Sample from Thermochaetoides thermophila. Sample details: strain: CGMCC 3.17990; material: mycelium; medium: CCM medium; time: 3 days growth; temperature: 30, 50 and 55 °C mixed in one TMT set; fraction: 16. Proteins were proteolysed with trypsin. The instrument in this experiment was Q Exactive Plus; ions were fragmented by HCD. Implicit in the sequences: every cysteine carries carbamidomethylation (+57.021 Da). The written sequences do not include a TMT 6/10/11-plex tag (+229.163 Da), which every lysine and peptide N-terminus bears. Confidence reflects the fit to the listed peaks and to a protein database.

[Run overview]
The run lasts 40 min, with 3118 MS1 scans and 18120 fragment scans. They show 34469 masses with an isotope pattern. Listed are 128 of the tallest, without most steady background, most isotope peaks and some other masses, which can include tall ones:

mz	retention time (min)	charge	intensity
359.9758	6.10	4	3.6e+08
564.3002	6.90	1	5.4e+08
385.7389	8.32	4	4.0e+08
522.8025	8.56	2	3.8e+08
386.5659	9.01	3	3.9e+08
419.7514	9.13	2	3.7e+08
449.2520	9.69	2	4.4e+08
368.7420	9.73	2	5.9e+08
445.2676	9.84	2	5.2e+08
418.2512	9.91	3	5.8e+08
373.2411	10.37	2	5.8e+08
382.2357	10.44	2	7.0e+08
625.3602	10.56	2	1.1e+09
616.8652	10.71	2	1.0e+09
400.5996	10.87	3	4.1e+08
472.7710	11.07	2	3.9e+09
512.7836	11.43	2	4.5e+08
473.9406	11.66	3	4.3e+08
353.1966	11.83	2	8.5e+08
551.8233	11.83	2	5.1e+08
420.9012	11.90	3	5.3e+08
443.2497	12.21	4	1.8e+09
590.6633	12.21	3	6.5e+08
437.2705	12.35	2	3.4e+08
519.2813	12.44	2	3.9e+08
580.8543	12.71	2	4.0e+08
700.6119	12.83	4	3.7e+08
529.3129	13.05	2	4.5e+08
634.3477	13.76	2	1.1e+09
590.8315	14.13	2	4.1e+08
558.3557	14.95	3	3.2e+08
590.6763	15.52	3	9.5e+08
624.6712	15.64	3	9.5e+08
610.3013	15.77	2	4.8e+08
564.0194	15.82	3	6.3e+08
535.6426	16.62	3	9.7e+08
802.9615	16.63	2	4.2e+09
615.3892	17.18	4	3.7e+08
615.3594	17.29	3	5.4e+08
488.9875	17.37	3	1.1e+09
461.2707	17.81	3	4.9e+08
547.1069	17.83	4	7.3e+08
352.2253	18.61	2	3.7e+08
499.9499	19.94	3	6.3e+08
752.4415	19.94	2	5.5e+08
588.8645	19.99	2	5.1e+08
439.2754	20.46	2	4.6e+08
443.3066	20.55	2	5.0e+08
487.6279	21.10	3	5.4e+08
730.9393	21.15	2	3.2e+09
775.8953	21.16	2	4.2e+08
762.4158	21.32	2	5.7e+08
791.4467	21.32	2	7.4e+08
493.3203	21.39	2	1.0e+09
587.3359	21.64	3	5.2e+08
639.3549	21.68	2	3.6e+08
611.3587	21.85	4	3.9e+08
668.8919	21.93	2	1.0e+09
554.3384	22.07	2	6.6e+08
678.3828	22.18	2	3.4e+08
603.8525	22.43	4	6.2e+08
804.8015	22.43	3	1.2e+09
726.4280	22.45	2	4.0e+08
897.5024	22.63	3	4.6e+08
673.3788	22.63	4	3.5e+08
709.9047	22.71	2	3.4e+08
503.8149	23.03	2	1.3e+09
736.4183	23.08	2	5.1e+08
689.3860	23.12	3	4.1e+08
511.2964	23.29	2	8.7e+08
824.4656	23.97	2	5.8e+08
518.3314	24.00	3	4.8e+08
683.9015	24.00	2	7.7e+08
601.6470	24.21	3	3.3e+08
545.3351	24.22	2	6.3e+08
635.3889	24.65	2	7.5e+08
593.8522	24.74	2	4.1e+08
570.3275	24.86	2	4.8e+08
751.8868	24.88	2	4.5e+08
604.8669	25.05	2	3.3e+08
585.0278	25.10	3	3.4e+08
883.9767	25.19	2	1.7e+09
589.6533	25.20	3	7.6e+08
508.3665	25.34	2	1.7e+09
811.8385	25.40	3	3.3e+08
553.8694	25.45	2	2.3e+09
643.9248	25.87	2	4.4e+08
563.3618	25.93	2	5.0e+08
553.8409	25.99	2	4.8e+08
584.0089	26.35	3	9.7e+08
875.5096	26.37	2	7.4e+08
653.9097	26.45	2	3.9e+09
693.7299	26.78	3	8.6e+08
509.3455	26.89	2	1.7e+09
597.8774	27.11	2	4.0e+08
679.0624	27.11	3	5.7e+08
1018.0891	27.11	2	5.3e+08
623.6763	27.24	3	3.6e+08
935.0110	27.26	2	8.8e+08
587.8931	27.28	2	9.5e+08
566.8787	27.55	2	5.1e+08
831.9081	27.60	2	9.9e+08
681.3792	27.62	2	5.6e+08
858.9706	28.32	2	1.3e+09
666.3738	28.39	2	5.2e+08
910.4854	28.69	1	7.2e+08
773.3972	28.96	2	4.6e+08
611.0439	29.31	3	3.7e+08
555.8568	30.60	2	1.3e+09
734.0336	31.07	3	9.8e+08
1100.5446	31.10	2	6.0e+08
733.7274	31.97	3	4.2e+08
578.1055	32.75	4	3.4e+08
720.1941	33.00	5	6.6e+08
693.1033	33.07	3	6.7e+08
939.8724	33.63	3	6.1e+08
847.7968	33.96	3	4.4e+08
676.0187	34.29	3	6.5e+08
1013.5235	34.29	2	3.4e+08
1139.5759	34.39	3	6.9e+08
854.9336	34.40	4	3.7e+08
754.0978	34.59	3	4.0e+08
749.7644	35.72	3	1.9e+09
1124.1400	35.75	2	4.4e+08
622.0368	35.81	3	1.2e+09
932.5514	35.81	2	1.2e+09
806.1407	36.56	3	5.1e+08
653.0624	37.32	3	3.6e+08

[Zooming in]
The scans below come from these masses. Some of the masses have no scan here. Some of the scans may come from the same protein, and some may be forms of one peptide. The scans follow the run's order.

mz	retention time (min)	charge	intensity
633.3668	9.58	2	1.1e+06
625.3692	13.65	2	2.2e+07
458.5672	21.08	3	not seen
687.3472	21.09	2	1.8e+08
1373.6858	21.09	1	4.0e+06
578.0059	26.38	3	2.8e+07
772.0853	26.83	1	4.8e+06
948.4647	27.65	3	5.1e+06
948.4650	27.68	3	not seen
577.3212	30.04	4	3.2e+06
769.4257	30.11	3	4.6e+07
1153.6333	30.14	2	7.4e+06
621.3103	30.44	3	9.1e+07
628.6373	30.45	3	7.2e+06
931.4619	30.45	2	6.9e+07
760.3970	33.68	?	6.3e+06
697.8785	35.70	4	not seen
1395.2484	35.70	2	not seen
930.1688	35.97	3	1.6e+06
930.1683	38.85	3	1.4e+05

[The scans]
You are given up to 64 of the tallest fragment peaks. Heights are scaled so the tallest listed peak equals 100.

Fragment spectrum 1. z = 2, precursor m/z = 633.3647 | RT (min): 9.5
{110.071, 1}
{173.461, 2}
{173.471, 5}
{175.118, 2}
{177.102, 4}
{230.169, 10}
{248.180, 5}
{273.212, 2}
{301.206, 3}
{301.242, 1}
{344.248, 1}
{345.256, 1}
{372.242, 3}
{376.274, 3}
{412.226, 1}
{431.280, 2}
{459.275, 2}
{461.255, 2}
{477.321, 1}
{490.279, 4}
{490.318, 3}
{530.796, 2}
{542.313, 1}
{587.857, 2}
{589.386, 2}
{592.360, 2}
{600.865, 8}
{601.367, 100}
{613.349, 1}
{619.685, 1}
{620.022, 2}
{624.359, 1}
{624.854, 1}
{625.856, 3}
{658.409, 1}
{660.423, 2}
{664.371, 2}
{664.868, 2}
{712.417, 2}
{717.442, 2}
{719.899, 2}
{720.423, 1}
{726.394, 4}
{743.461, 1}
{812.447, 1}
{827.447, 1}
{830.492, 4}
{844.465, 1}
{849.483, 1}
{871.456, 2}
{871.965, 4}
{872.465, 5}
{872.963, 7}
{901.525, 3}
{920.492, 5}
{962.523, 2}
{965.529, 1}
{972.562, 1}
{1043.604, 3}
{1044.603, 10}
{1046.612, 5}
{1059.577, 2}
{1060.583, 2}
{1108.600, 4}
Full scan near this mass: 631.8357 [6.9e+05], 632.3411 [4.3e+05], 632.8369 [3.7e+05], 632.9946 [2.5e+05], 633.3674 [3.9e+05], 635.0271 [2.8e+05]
Peak assignments: p-CH4SO++ 601.367; whole tag 230.169; y6-CH4SO 830.492; y1 376.274; y2 490.318; b2 372.242; y7-CH4SO 901.525; b1 301.206; b3 459.275; a1 273.212; y4 660.423; b6-CH4SO 712.417; y3 589.386; a3 431.280; p-NH3++ 624.854; y7 965.529; y5-CH4SO 743.461; b5-CH4SO 613.349; a2 344.248; p-H2O++ 624.359; b4-CH4SO 542.313
Candidate: AASM[+15.9949]AVNK
ID confidence: 0.90
Close rivals: none
Source protein: T-complex protein 1 subunit eta (CTHT_0018870, G0S2X8, Chaetomium thermophilum)

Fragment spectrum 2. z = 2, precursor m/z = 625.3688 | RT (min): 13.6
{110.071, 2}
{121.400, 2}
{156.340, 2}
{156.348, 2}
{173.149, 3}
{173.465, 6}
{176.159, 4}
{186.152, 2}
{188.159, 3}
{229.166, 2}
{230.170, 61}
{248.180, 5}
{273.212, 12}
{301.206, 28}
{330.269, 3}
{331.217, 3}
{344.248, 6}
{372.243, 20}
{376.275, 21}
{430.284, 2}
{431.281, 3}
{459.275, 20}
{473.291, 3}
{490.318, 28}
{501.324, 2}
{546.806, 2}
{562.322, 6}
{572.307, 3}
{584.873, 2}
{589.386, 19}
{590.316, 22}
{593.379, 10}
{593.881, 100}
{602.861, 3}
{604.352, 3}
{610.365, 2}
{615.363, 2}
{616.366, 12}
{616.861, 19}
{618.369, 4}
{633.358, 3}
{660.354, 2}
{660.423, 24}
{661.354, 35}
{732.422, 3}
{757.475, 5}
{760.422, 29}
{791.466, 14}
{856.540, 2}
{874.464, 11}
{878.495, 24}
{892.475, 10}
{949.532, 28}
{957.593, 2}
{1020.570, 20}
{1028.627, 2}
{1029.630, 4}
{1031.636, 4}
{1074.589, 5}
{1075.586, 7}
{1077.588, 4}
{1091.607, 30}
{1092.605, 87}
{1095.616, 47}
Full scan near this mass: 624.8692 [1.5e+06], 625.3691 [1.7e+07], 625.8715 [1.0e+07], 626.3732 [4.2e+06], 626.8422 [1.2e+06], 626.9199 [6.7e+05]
Relative to scan 1, the neutral mass is about 15.99 Da lighter. Recurring here: that scan's b1, b2, b3, y1, y2, y3 and y4. Shifted by that mass: that scan's y7 to 949.532.
Peak assignments: whole tag 230.170; b5 661.354; b6 760.422; b1 301.206; y2 490.318; y7 949.532; y4 660.423; y6 878.495; b4 590.316; y1 376.275; b2 372.243; b3 459.275; p-NH3++ 616.861; y3 589.386; y5 791.466; a1 273.212; p-H2O++ 616.366; b7 874.464; a2 344.248; a4 562.322; a5 633.358; y2-NH3 473.291; b4-H2O 572.307; a3 431.281; a6 732.422
Candidate: AASMAVNK
ID confidence: 0.99
Close rivals: none
Source protein: T-complex protein 1 subunit eta (CTHT_0018870, G0S2X8, Chaetomium thermophilum)

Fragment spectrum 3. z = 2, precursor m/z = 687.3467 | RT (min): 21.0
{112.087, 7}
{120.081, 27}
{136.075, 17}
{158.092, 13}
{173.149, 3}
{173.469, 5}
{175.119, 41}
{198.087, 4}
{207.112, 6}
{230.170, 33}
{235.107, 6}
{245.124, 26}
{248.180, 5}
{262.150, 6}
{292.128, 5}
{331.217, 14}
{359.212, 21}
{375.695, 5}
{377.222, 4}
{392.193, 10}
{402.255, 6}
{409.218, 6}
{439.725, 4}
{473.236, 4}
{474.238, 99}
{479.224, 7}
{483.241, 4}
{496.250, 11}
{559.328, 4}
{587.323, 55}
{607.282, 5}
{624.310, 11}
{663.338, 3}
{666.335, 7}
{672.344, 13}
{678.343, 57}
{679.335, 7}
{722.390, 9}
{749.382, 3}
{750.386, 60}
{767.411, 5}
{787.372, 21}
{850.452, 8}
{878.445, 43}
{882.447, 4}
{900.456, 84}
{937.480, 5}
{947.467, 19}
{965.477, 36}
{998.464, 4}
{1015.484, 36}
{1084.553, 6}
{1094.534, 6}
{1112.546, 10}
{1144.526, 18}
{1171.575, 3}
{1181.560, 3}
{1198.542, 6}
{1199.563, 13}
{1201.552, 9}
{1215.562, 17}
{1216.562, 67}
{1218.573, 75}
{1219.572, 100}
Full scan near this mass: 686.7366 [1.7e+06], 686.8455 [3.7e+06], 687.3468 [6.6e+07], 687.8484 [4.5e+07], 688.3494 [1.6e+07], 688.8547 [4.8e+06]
Peak assignments: b2 474.238; y7 900.456; b4 750.386; p-H2O++ 678.343; b3 587.323; b5 878.445; y1 175.119; y8 1015.484; b6 965.477; whole tag 230.170; imm. F 120.081; y2-NH3 245.124; b1 359.212; y6 787.372; b6-H2O 947.467; imm. Y 136.075; a1 331.217; y1-NH3 158.092; y5 624.310; y4 496.250; y3-NH3 392.193; b7 1112.546; a4 722.390; a5 850.452; y4-NH3 479.224; imm. R-NH3 112.087; internal SF 235.107; a7 1084.553; y2 262.150; internal SF-CO 207.112; b7-H2O 1094.534; y3 409.218; a6 937.480; y5-NH3 607.282; internal YQ 292.128; a3 559.328; y7-H2O 882.447; y8-NH3 998.464; b8-H2O 1181.560
Candidate: EDLYQSFSR
ID confidence: 0.99
Close rivals: none
Source protein: Elongation factor 2 (CTHT_0033570, G0S5T7, Chaetomium thermophilum)

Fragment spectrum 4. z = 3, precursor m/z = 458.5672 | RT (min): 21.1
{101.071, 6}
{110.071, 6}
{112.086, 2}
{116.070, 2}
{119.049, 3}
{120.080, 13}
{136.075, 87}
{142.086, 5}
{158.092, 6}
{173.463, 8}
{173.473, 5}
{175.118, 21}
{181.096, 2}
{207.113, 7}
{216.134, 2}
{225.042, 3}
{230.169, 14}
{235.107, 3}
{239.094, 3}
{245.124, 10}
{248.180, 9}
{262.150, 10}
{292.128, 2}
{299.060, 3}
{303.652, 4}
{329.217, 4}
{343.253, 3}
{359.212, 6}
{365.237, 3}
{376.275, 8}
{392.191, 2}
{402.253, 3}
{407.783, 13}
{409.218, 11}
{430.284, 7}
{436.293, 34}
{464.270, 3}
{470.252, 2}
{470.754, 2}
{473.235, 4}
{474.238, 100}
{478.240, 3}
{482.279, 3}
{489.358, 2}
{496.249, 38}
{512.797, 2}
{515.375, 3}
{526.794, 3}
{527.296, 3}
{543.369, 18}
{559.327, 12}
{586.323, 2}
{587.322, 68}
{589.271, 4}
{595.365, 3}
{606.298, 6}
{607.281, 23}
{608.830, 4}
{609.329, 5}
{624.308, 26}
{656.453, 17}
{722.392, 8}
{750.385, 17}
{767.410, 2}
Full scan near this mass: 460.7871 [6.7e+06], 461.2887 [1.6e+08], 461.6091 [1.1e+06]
The same neutral mass as scan 3, at another charge and at about the same time. Recurring here: that scan's b2, b3, b4, y1, y2, y3, y4 and y5.
Peak assignments: b2 474.238; imm. Y 136.075; b3 587.322; y4 496.249; y5 624.308; y5-NH3 607.281; y1 175.118; b4 750.385; whole tag 230.169; imm. F 120.080; a3 559.327; y3 409.218; y2-NH3 245.124; y2 262.150; a4 722.392; internal SF-CO 207.113; y1-NH3 158.092; y5-H2O 606.298; imm. Q 101.071; b1 359.212; y5-H2O++ 303.652; internal SF 235.107; y4-H2O 478.240; y3-NH3 392.191; internal YQ 292.128; imm. R-NH3 112.086
Candidate: EDLYQSFSR
ID confidence: 0.99
Close rivals: none
Source protein: Elongation factor 2 (CTHT_0033570, G0S5T7, Chaetomium thermophilum)

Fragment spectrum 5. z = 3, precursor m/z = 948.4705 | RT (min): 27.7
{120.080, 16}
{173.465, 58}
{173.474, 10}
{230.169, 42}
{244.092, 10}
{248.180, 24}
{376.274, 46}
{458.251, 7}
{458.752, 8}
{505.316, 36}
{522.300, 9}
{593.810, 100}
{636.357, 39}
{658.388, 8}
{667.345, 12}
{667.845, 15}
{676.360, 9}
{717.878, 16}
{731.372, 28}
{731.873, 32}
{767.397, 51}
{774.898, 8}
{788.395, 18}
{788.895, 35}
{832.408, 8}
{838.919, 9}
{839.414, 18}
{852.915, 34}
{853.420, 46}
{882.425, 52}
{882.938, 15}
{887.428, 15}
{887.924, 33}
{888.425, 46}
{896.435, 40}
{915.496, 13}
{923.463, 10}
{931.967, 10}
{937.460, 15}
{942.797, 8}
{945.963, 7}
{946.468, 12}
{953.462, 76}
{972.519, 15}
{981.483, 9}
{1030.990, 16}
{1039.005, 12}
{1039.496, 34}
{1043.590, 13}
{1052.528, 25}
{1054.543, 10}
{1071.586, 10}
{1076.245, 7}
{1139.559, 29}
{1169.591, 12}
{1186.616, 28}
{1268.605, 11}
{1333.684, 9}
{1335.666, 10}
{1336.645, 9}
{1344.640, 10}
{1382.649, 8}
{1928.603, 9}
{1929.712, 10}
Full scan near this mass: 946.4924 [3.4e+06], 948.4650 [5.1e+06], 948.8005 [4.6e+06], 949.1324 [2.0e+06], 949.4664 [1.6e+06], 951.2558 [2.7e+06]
Peak assignments: b9++ 593.810; y6 953.462; y5 882.425; y4 767.397; y1 376.274; b13++ 13C 853.420; b14-NH3++ 13C 888.425; whole tag 230.169; b14++ 896.435; y3 636.357; y2 505.316; b13++ 852.915; b14-NH3++ 887.924; b11++ 13C 731.873; y8 1139.559; b11++ 731.372; b9 1186.616; y7 1052.528; b12++ 788.395; imm. F 120.080; b14-H2O++ 887.428; b10++ 13C 667.845; b15-NH3++ 937.460; b7 972.519; b6 915.496; a8 1043.590; b15++ 13C 946.468; b17++ 1039.005; b9-NH3 1169.591; b10++ 667.345; y9 1268.605; b8 1071.586; internal NE 244.092; b10 1333.684; b16++ 981.483; b6++ 13C 458.752; y10 1382.649; b4 658.388; p-NH3+++ 942.797; b15++ 945.963; b6++ 458.251
Candidate: RGNTWAGVDFQNESVADMMEK
ID confidence: 0.90
Close rivals: none
Source protein: T-complex protein 1 subunit eta (CTHT_0018870, G0S2X8, Chaetomium thermophilum)

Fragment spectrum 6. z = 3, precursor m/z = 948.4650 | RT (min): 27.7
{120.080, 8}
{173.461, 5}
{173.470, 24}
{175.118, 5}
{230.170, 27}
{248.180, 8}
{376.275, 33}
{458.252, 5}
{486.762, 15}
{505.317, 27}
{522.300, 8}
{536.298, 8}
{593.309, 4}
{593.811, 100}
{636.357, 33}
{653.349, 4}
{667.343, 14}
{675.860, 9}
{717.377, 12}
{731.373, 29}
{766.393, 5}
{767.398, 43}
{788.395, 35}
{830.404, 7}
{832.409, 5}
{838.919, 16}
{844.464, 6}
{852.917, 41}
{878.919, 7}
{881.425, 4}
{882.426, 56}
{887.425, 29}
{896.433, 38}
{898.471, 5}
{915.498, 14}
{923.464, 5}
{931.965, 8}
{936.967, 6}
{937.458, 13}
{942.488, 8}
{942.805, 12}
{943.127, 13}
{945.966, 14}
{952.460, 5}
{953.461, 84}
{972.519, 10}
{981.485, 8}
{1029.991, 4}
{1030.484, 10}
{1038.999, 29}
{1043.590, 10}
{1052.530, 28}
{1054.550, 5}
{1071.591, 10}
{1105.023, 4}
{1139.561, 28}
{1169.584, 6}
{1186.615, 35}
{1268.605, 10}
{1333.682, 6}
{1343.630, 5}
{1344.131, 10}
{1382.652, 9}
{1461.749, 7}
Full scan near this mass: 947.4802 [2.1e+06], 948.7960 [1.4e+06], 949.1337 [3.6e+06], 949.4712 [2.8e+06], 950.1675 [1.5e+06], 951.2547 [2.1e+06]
Same precursor as scan 5 and at about the same time. Recurring here: that scan's y3, y4, y5, y6, y7, y8, y9 and y10.
Peak assignments: b9++ 593.811; y6 953.461; y5 882.426; y4 767.398; b13++ 852.917; b14++ 896.433; b9 1186.615; b12++ 788.395; y3 636.357; y1 376.275; b17++ 1038.999; b11++ 731.373; b14-H2O++ 887.425; y7 1052.530; y8 1139.561; whole tag 230.170; y2 505.317; b7++ 486.762; b10++ 667.343; b6 915.498; b15++ 945.966; b15-NH3++ 937.458; b8 1071.591; b17-NH3++ 1030.484; a8 1043.590; b7 972.519; y9 1268.605; y10 1382.652; b8++ 536.298; b16++ 981.485; imm. F 120.080; b11 1461.749; b15-H2O++ 936.967; b5 844.464; b10 1333.682; b9-NH3 1169.584; b6-NH3 898.471; b6++ 458.252; b17-H2O++ 1029.991
Candidate: RGNTWAGVDFQNESVADMMEK
ID confidence: 0.99
Close rivals: none
Source protein: T-complex protein 1 subunit eta (CTHT_0018870, G0S2X8, Chaetomium thermophilum)

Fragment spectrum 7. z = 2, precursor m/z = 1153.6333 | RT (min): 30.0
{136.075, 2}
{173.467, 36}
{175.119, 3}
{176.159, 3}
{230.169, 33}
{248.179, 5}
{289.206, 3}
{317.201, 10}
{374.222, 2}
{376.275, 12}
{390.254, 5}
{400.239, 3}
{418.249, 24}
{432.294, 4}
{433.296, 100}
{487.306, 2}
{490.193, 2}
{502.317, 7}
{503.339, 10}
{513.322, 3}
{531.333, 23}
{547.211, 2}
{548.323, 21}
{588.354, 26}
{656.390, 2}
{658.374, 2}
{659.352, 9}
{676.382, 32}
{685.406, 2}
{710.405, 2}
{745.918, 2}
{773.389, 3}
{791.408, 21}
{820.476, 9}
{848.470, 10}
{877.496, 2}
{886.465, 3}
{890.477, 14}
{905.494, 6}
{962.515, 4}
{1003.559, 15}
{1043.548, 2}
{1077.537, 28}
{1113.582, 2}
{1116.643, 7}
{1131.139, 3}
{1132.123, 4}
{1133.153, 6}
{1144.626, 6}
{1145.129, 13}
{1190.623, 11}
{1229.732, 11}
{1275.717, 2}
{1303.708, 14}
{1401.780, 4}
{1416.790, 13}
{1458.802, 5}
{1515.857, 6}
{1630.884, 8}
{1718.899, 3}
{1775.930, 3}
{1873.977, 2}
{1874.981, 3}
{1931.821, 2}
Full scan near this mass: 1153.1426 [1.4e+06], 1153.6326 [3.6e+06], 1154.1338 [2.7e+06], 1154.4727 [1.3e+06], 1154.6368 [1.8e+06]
Peak assignments: y2 433.296; whole tag 230.169; y4 676.382; b9 1077.537; b4 588.354; b2 418.249; b3 531.333; y5 791.408; y3 548.323; y7 1003.559; y6 890.477; b11 1303.708; p-NH3++ 1145.129; b12 1416.790; y1 376.275; b10 1190.623; y9 1229.732; b1 317.201; b6 848.470; a3 503.339; y4-NH3 659.352; a6 820.476; b14 1630.884; y8 1116.643; b13 1515.857; b7 905.494; p-H2O++ 1144.626; y12 1458.802; a2 390.254; b8 962.515; y11 1401.780; b16 13C 1874.981; y15 1775.930; a1 289.206; y14 1718.899; b2-H2O 400.239; b3-H2O 513.322; b16 1873.977; a7 877.496; b5 685.406; y4-H2O 658.374; a11 1275.717; imm. Y 136.075; internal PYGGD 490.193
Candidate: STLGPYGGDLLLVDQN[+0.9840]GK
ID confidence: 0.99
Close rivals: none
Source protein: T-complex protein 1 subunit eta (CTHT_0018870, G0S2X8, Chaetomium thermophilum)

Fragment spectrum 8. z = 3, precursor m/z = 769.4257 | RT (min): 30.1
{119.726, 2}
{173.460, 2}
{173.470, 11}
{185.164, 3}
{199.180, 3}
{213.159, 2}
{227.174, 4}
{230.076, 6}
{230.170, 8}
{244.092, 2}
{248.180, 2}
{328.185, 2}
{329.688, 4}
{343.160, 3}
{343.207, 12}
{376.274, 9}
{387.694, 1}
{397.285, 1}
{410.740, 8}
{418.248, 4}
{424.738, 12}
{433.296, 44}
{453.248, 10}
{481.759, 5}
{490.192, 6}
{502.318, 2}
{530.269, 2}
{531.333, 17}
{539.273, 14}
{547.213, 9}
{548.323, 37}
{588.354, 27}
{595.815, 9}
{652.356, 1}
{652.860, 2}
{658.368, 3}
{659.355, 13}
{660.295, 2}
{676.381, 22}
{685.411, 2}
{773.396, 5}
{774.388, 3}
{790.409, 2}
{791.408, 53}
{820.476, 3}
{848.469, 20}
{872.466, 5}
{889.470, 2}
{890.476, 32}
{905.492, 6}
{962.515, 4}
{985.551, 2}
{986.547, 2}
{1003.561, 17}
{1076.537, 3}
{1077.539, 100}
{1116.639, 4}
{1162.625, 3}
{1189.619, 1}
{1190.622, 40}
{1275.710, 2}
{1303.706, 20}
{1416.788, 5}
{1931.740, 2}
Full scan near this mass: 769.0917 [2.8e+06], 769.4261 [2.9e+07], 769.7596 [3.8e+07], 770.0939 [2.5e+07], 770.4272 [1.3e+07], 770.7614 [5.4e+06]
Same neutral mass as scan 7, in a different charge state and at about the same time. Recurring here: scan 7's y1, y2, y3, y4, y5, y6, y7 and y8.
Peak assignments: b9 1077.539; y5 791.408; y2 433.296; b10 1190.622; y3 548.323; y6 890.476; b4 588.354; y4 676.381; b6 848.469; b11 1303.706; b3 531.333; y7 1003.561; y4-NH3 659.355; y1 376.274; whole tag 230.170; internal PYGGD 490.192; internal GGD 230.076; b7 905.492; b12 1416.788; y6-H2O 872.466; y5-H2O 773.396; b8 962.515; b2 418.248; y8 1116.639; internal LL 227.174; internal LV-CO 185.164; internal VDQ 343.160; internal LL-CO 199.180; y5-NH3 774.388; a6 820.476; y4-H2O 658.368; a10 1162.625; internal LV 213.159; internal DQ 244.092; internal LVD 328.185; y7-H2O 13C 986.547; y7-H2O 985.551; a11 1275.710; b5 685.411; y5-NH3++ 387.694
Candidate: STLGPYGGDLLLVDQN[+0.9840]GK
ID confidence: 0.99
Close rivals: none
Source protein: T-complex protein 1 subunit eta (CTHT_0018870, G0S2X8, Chaetomium thermophilum)

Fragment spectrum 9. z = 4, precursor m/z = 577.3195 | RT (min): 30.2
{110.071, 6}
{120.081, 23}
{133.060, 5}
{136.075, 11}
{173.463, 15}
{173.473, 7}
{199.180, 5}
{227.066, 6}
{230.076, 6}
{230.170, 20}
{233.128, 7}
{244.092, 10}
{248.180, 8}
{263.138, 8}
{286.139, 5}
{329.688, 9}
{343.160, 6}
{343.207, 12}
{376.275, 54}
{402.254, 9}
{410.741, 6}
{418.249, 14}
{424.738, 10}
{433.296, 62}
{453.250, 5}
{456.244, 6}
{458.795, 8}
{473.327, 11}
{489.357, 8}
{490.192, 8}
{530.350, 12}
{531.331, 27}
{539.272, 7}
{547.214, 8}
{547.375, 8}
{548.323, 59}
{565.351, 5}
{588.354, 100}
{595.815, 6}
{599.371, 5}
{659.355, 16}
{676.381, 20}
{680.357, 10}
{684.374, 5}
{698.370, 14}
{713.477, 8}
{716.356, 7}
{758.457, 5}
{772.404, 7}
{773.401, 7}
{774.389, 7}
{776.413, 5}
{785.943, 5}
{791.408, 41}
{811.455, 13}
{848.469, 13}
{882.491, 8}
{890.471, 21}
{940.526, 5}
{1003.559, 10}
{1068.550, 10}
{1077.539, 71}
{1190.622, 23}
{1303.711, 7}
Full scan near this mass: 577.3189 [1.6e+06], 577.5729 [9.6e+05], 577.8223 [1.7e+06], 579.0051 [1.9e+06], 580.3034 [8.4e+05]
The same neutral mass as scan 7, at another charge and at about the same time. Shared peaks include that scan's b11, y1, y2, y3, y4, y5, y6 and y7.
Peak assignments: b4 588.354; b9 1077.539; y2 433.296; y3 548.323; y1 376.275; y5 791.408; b3 531.331; b10 1190.622; y6 890.471; whole tag 230.170; y4 676.381; y4-NH3 659.355; b2 418.249; b6 848.469; imm. Y 136.075; internal DQ 244.092; y7 1003.559; internal PYGGD 490.192; b11 1303.711; y5-H2O 773.401; y5-NH3 774.389; internal VDQ 343.160; internal GGD 230.076; internal LVDQ 456.244; internal GDL 286.139
Candidate: STLGPYGGDLLLVDQN[+0.9840]GK
ID confidence: 0.99
Close rivals: none
Source protein: T-complex protein 1 subunit eta (CTHT_0018870, G0S2X8, Chaetomium thermophilum)

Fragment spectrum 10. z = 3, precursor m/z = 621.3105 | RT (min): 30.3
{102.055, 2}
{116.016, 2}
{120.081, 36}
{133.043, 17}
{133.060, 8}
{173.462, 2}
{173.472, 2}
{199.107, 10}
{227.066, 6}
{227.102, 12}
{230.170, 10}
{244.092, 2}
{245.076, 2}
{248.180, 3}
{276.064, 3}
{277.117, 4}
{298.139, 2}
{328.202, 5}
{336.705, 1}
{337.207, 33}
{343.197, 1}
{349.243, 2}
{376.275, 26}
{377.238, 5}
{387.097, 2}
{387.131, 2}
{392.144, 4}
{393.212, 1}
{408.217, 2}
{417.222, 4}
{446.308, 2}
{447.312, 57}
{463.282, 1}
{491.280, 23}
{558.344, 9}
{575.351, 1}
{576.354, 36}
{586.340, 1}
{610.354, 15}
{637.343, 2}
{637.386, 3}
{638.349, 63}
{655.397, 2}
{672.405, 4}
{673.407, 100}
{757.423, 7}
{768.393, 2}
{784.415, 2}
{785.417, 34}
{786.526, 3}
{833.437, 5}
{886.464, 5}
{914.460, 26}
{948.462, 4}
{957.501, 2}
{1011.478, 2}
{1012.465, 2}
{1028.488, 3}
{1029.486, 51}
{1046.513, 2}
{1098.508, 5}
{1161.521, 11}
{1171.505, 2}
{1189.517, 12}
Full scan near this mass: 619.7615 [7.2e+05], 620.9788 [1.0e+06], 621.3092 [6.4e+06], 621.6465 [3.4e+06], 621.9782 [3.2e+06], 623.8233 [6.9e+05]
Peak assignments: y4 673.407; b3 638.349; y2 447.312; b6 1029.486; y3 576.354; imm. F 120.081; b4 785.417; y4++ 337.207; y1 376.275; b5 914.460; b2 491.280; imm. C(cam) 133.043; a3 610.354; internal PE 227.102; b7 1189.517; a7 1161.521; internal PE-CO 199.107; whole tag 230.170; y3-H2O 558.344; a4 757.423; internal ED-H2O 227.066; a5 886.464; b1 377.238; y4-H2O++ 328.202; y5 833.437; y5++ 417.222; y6 948.462; internal FE 277.117; internal FED 392.144; internal DC 276.064; y4-H2O 655.397; internal ED 245.076; b6-NH3 1012.465; internal PEA 298.139; y5-H2O++ 408.217; imm. E 102.055; b4-NH3 768.393; b6-H2O 1011.478; internal CPE 387.131; b7-H2O 1171.505; a1 349.243; a2 463.282
Candidate: FNFFEDCPEAK
ID confidence: 0.99
Close rivals: none
Source protein: T-complex protein 1 subunit eta (CTHT_0018870, G0S2X8, Chaetomium thermophilum)

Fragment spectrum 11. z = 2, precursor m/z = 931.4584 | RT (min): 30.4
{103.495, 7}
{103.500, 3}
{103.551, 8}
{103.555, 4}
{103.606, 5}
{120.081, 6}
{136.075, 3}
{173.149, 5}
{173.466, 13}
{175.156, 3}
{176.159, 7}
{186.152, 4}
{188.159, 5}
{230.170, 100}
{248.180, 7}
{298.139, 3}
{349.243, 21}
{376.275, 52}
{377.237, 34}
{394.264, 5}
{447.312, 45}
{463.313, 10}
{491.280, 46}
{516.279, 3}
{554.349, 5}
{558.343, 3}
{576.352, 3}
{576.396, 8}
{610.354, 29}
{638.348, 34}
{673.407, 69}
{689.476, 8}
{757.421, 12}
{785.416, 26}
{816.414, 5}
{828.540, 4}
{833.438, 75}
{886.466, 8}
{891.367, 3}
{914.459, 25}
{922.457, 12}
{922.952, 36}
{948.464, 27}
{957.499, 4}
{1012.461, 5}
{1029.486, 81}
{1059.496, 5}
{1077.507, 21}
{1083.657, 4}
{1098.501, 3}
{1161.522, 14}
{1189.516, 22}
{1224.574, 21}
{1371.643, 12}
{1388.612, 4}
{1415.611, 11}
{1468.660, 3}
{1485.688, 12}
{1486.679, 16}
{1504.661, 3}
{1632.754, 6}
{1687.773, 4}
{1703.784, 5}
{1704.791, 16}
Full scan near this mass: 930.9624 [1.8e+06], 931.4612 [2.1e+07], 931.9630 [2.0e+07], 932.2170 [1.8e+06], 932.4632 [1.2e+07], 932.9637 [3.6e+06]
Same neutral mass as scan 10, at another charge and at about the same time. The peaks in common include scan 10's b6, b7, y1, y2, y3, y4, y5 and y6.
Peak assignments: whole tag 230.170; b6 1029.486; y5 833.438; y4 673.407; y1 376.275; b2 491.280; y2 447.312; p-NH3++ 922.952; b3 638.348; b1 377.237; a3 610.354; y6 948.464; b4 785.416; b5 914.459; b7 1189.516; y7 1077.507; y8 1224.574; a1 349.243; y10 13C 1486.679; a7 1161.522; a4 757.421; y9 1371.643; p-H2O++ 922.457; y10 1485.688; b9 1415.611; a5 886.466; imm. F 120.081; y7-H2O 1059.496; b6-NH3 1012.461; y5-NH3 816.414; y3-H2O 558.343; y3 576.352; internal PEA 298.139
Candidate: FNFFEDCPEAK
ID confidence: 0.99
Close rivals: none
Source protein: T-complex protein 1 subunit eta (CTHT_0018870, G0S2X8, Chaetomium thermophilum)

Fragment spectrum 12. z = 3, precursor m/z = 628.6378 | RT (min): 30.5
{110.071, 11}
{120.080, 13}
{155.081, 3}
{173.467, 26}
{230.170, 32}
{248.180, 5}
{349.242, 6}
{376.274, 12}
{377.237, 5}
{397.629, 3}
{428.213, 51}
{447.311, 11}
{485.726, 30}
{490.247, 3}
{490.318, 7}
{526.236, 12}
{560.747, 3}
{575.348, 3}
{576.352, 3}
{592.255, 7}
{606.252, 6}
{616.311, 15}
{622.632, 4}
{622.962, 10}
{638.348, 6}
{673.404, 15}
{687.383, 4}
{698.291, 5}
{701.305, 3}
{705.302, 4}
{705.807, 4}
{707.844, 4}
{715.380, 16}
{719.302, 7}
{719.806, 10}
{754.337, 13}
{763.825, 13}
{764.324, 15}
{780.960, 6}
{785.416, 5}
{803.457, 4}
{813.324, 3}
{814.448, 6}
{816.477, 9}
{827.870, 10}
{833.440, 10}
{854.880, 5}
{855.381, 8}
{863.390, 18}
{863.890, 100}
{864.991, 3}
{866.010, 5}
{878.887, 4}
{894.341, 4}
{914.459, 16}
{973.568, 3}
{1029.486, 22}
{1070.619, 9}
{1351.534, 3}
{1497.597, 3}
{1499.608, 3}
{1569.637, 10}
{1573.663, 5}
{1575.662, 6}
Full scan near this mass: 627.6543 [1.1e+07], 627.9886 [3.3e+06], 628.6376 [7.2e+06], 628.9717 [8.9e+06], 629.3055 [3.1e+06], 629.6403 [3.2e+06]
Relative to scan 10, the neutral mass is about 21.98 Da heavier. The peaks in common include scan 10's b3, b4, b5, y1, y2, y3, y4 and y5.
Peak assignments: whole tag 230.170; y6++ 485.726; b5 914.459; y4 673.404; y10++ 754.337; imm. F 120.080; y1 376.274; y2 447.311; p-NH3+++ 622.962; y5 833.440; b3 638.348; a1 349.242; b4 785.416; b1 377.237; p-H2O+++ 622.632; y3 576.352
Candidate: FNFFEDCPEAK plus a sodium ion in place of a proton (+21.982 Da), site not determined
ID confidence: 0.90
Close rivals: none
Source protein: T-complex protein 1 subunit eta (CTHT_0018870, G0S2X8, Chaetomium thermophilum)

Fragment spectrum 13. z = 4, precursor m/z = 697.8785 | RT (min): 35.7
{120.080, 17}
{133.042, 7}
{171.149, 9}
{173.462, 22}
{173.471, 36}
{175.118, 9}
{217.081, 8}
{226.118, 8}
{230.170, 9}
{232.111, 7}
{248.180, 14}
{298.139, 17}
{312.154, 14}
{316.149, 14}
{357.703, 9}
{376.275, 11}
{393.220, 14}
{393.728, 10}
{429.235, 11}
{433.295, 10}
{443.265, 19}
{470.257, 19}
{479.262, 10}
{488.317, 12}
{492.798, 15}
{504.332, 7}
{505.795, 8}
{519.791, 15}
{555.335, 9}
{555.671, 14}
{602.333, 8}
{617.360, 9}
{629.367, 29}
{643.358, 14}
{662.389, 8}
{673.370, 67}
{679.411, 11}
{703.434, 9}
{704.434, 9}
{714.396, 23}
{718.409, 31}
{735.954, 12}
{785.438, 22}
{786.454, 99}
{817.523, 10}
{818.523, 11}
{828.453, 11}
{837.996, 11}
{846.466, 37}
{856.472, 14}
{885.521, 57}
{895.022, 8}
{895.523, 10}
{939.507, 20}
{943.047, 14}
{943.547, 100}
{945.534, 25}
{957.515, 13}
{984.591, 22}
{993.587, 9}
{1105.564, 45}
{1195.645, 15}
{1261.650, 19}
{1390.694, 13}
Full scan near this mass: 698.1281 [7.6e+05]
Peak assignments: b6 786.454; b5 673.370; b7 885.521; y9 1105.564; y7 846.466; y6 718.409; y8 945.534; b8 984.591; y11 1261.650; internal VDT-H2O 298.139; internal VDT 316.149; y12 1390.694; y4 488.317; y7-H2O 828.453; y1 175.118; y5 617.360; whole tag 230.170; b4 602.333; imm. C(cam) 133.042
Candidate: VTDGALVVVDTVEGVCVQTETVLR
ID confidence: 0.99
Close rivals: none
Source protein: Elongation factor 2 (CTHT_0033570, G0S5T7, Chaetomium thermophilum)

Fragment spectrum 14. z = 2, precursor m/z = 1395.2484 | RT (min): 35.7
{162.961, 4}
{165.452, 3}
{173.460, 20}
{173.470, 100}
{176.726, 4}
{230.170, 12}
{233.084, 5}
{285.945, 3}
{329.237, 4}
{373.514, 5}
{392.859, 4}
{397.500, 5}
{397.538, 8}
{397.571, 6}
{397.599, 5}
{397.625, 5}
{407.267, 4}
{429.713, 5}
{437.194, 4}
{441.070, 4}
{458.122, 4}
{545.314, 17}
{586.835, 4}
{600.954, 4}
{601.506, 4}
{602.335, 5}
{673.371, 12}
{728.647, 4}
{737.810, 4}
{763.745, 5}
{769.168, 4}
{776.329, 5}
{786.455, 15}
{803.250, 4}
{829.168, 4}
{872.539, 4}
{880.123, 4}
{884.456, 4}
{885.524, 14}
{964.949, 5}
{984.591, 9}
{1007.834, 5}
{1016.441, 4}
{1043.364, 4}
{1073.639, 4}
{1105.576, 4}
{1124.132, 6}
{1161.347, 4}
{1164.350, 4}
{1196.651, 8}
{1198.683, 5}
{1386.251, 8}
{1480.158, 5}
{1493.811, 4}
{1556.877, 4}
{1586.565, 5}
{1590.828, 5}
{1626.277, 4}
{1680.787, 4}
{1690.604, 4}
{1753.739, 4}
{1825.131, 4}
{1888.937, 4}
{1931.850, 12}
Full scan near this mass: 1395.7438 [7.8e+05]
Peak assignments: b3 545.314; b6 786.455; b7 885.524; whole tag 230.170; b5 673.371; b8 984.591; b10 1198.683; b4 602.335; y14 1590.828; y9 1105.576; b1 329.237
Candidate: VTDGALVVVDTVEGVCVQTETVLR with an M+1 precursor
ID confidence: 0.90
Close rivals: none
Source protein: Elongation factor 2 (CTHT_0033570, G0S5T7, Chaetomium thermophilum)

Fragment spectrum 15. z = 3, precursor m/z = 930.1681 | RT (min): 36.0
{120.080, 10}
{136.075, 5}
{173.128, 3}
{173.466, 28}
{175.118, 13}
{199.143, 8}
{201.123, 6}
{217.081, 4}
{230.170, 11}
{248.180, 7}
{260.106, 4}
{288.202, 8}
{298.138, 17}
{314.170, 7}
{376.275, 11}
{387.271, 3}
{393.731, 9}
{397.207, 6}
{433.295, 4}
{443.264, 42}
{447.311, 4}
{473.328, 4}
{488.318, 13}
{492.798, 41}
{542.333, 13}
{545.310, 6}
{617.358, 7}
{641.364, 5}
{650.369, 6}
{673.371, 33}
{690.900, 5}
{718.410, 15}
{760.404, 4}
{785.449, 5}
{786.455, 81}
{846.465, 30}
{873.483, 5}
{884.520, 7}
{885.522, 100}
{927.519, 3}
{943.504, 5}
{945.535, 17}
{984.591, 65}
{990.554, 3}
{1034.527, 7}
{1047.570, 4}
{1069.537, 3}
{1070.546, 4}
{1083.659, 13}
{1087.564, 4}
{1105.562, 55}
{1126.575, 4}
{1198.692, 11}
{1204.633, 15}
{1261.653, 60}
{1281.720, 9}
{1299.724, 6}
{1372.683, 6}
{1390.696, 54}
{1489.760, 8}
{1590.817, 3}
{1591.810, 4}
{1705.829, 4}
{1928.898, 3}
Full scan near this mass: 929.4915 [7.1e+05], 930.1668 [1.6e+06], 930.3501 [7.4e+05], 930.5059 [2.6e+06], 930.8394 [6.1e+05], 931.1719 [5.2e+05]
The same neutral mass as scan 13, at another charge and at about the same time. Recurring here: scan 13's y4, y5, y6, y7, y8, y9, y11 and y12.
Peak assignments: b7 885.522; b6 786.455; b8 984.591; y11 1261.653; y9 1105.562; y12 1390.696; b5 673.371; y7 846.465; y8 945.535; y10 1204.633; y6 718.410; y4 488.318; y1 175.118; b9 1083.659; b10 1198.692; whole tag 230.170; b11-H2O 1281.720; y2 288.202; internal VV 199.143; y13 1489.760; internal VVD 314.170; y5 617.358; b11 1299.724; y12-H2O 1372.683; internal TV 201.123; b3 545.310; internal VC 260.106; internal TD 217.081; y9-H2O 1087.564; y14 13C 1591.810; y15 1705.829; internal TV-CO 173.128; y8-H2O 927.519; y3 387.271; y14 1590.817
Candidate: VTDGALVVVDTVEGVCVQTETVLR
ID confidence: 0.99
Close rivals: none
Source protein: Elongation factor 2 (CTHT_0033570, G0S5T7, Chaetomium thermophilum)

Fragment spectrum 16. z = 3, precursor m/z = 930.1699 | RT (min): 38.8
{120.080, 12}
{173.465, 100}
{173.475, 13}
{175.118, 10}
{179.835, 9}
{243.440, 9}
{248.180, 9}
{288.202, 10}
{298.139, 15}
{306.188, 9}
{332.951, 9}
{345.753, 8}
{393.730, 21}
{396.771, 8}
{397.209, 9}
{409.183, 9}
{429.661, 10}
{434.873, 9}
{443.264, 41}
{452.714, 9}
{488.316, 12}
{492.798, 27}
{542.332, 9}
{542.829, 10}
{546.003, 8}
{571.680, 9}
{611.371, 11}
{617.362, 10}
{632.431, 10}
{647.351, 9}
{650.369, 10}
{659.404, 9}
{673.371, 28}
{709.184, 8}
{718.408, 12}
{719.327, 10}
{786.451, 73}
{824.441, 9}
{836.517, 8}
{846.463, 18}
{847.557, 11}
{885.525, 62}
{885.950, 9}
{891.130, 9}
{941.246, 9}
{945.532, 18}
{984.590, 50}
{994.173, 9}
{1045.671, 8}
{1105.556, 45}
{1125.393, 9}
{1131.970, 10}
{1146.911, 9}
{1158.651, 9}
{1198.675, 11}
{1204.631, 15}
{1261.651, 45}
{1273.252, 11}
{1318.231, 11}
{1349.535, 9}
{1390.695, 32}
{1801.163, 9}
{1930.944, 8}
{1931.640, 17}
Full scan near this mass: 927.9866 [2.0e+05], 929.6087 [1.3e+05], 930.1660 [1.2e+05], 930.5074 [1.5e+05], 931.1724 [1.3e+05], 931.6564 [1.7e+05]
The same neutral mass as scan 13, at another charge, but 3 min later. Recurring here: that scan's y4, y5, y6, y7, y8, y9, y11 and y12.
Peak assignments: b6 786.451; b7 885.525; b8 984.590; y9 1105.556; y11 1261.651; y12 1390.695; b5 673.371; y7 846.463; y8 945.532; y10 1204.631; y4 488.316; y6 718.408; b10 1198.675; y1 175.118; y2 288.202; y5 617.362
Candidate: VTDGALVVVDTVEGVCVQTETVLR
ID confidence: 0.99
Close rivals: none
Source protein: Elongation factor 2 (CTHT_0033570, G0S5T7, Chaetomium thermophilum)

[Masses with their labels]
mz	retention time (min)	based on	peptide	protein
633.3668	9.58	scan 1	AASM[+15.9949]AVNK	T-complex protein 1 subunit eta (G0S2X8)
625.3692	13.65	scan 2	AASMAVNK	T-complex protein 1 subunit eta (G0S2X8)
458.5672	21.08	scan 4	EDLYQSFSR	Elongation factor 2 (G0S5T7)
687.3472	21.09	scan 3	EDLYQSFSR	Elongation factor 2 (G0S5T7)
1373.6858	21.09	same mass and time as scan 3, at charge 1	EDLYQSFSR	Elongation factor 2 (G0S5T7)
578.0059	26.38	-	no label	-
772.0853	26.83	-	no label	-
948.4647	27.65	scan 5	RGNTWAGVDFQNESVADMMEK	T-complex protein 1 subunit eta (G0S2X8)
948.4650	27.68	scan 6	RGNTWAGVDFQNESVADMMEK	T-complex protein 1 subunit eta (G0S2X8)
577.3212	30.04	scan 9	STLGPYGGDLLLVDQN[+0.9840]GK	T-complex protein 1 subunit eta (G0S2X8)
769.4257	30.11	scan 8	STLGPYGGDLLLVDQN[+0.9840]GK	T-complex protein 1 subunit eta (G0S2X8)
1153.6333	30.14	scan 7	STLGPYGGDLLLVDQN[+0.9840]GK	T-complex protein 1 subunit eta (G0S2X8)
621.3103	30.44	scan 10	FNFFEDCPEAK	T-complex protein 1 subunit eta (G0S2X8)
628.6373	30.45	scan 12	FNFFEDCPEAK + a sodium ion in place of a proton (+21.982 Da) (site open)	T-complex protein 1 subunit eta (G0S2X8)
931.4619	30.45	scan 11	FNFFEDCPEAK	T-complex protein 1 subunit eta (G0S2X8)
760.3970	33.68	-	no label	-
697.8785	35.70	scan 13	VTDGALVVVDTVEGVCVQTETVLR	Elongation factor 2 (G0S5T7)
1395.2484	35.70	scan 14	VTDGALVVVDTVEGVCVQTETVLR with an M+1 precursor	Elongation factor 2 (G0S5T7)
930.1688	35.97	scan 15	VTDGALVVVDTVEGVCVQTETVLR	Elongation factor 2 (G0S5T7)
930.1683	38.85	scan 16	VTDGALVVVDTVEGVCVQTETVLR	Elongation factor 2 (G0S5T7)

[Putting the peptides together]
- Scans 1, 2, 5, 6, 7, 8, 9, 10, 11 and 12: 4 peptides of T-complex protein 1 subunit eta (CTHT_0018870, G0S2X8, Chaetomium thermophilum). These scans cover residues 63-80, 153-160, 381-391 and 494-514 of its 575 residues.
- Scans 3, 4, 13, 14, 15 and 16: 2 peptides of Elongation factor 2 (CTHT_0033570, G0S5T7, Chaetomium thermophilum). These scans cover residues 123-146 and 174-182 of its 845 residues.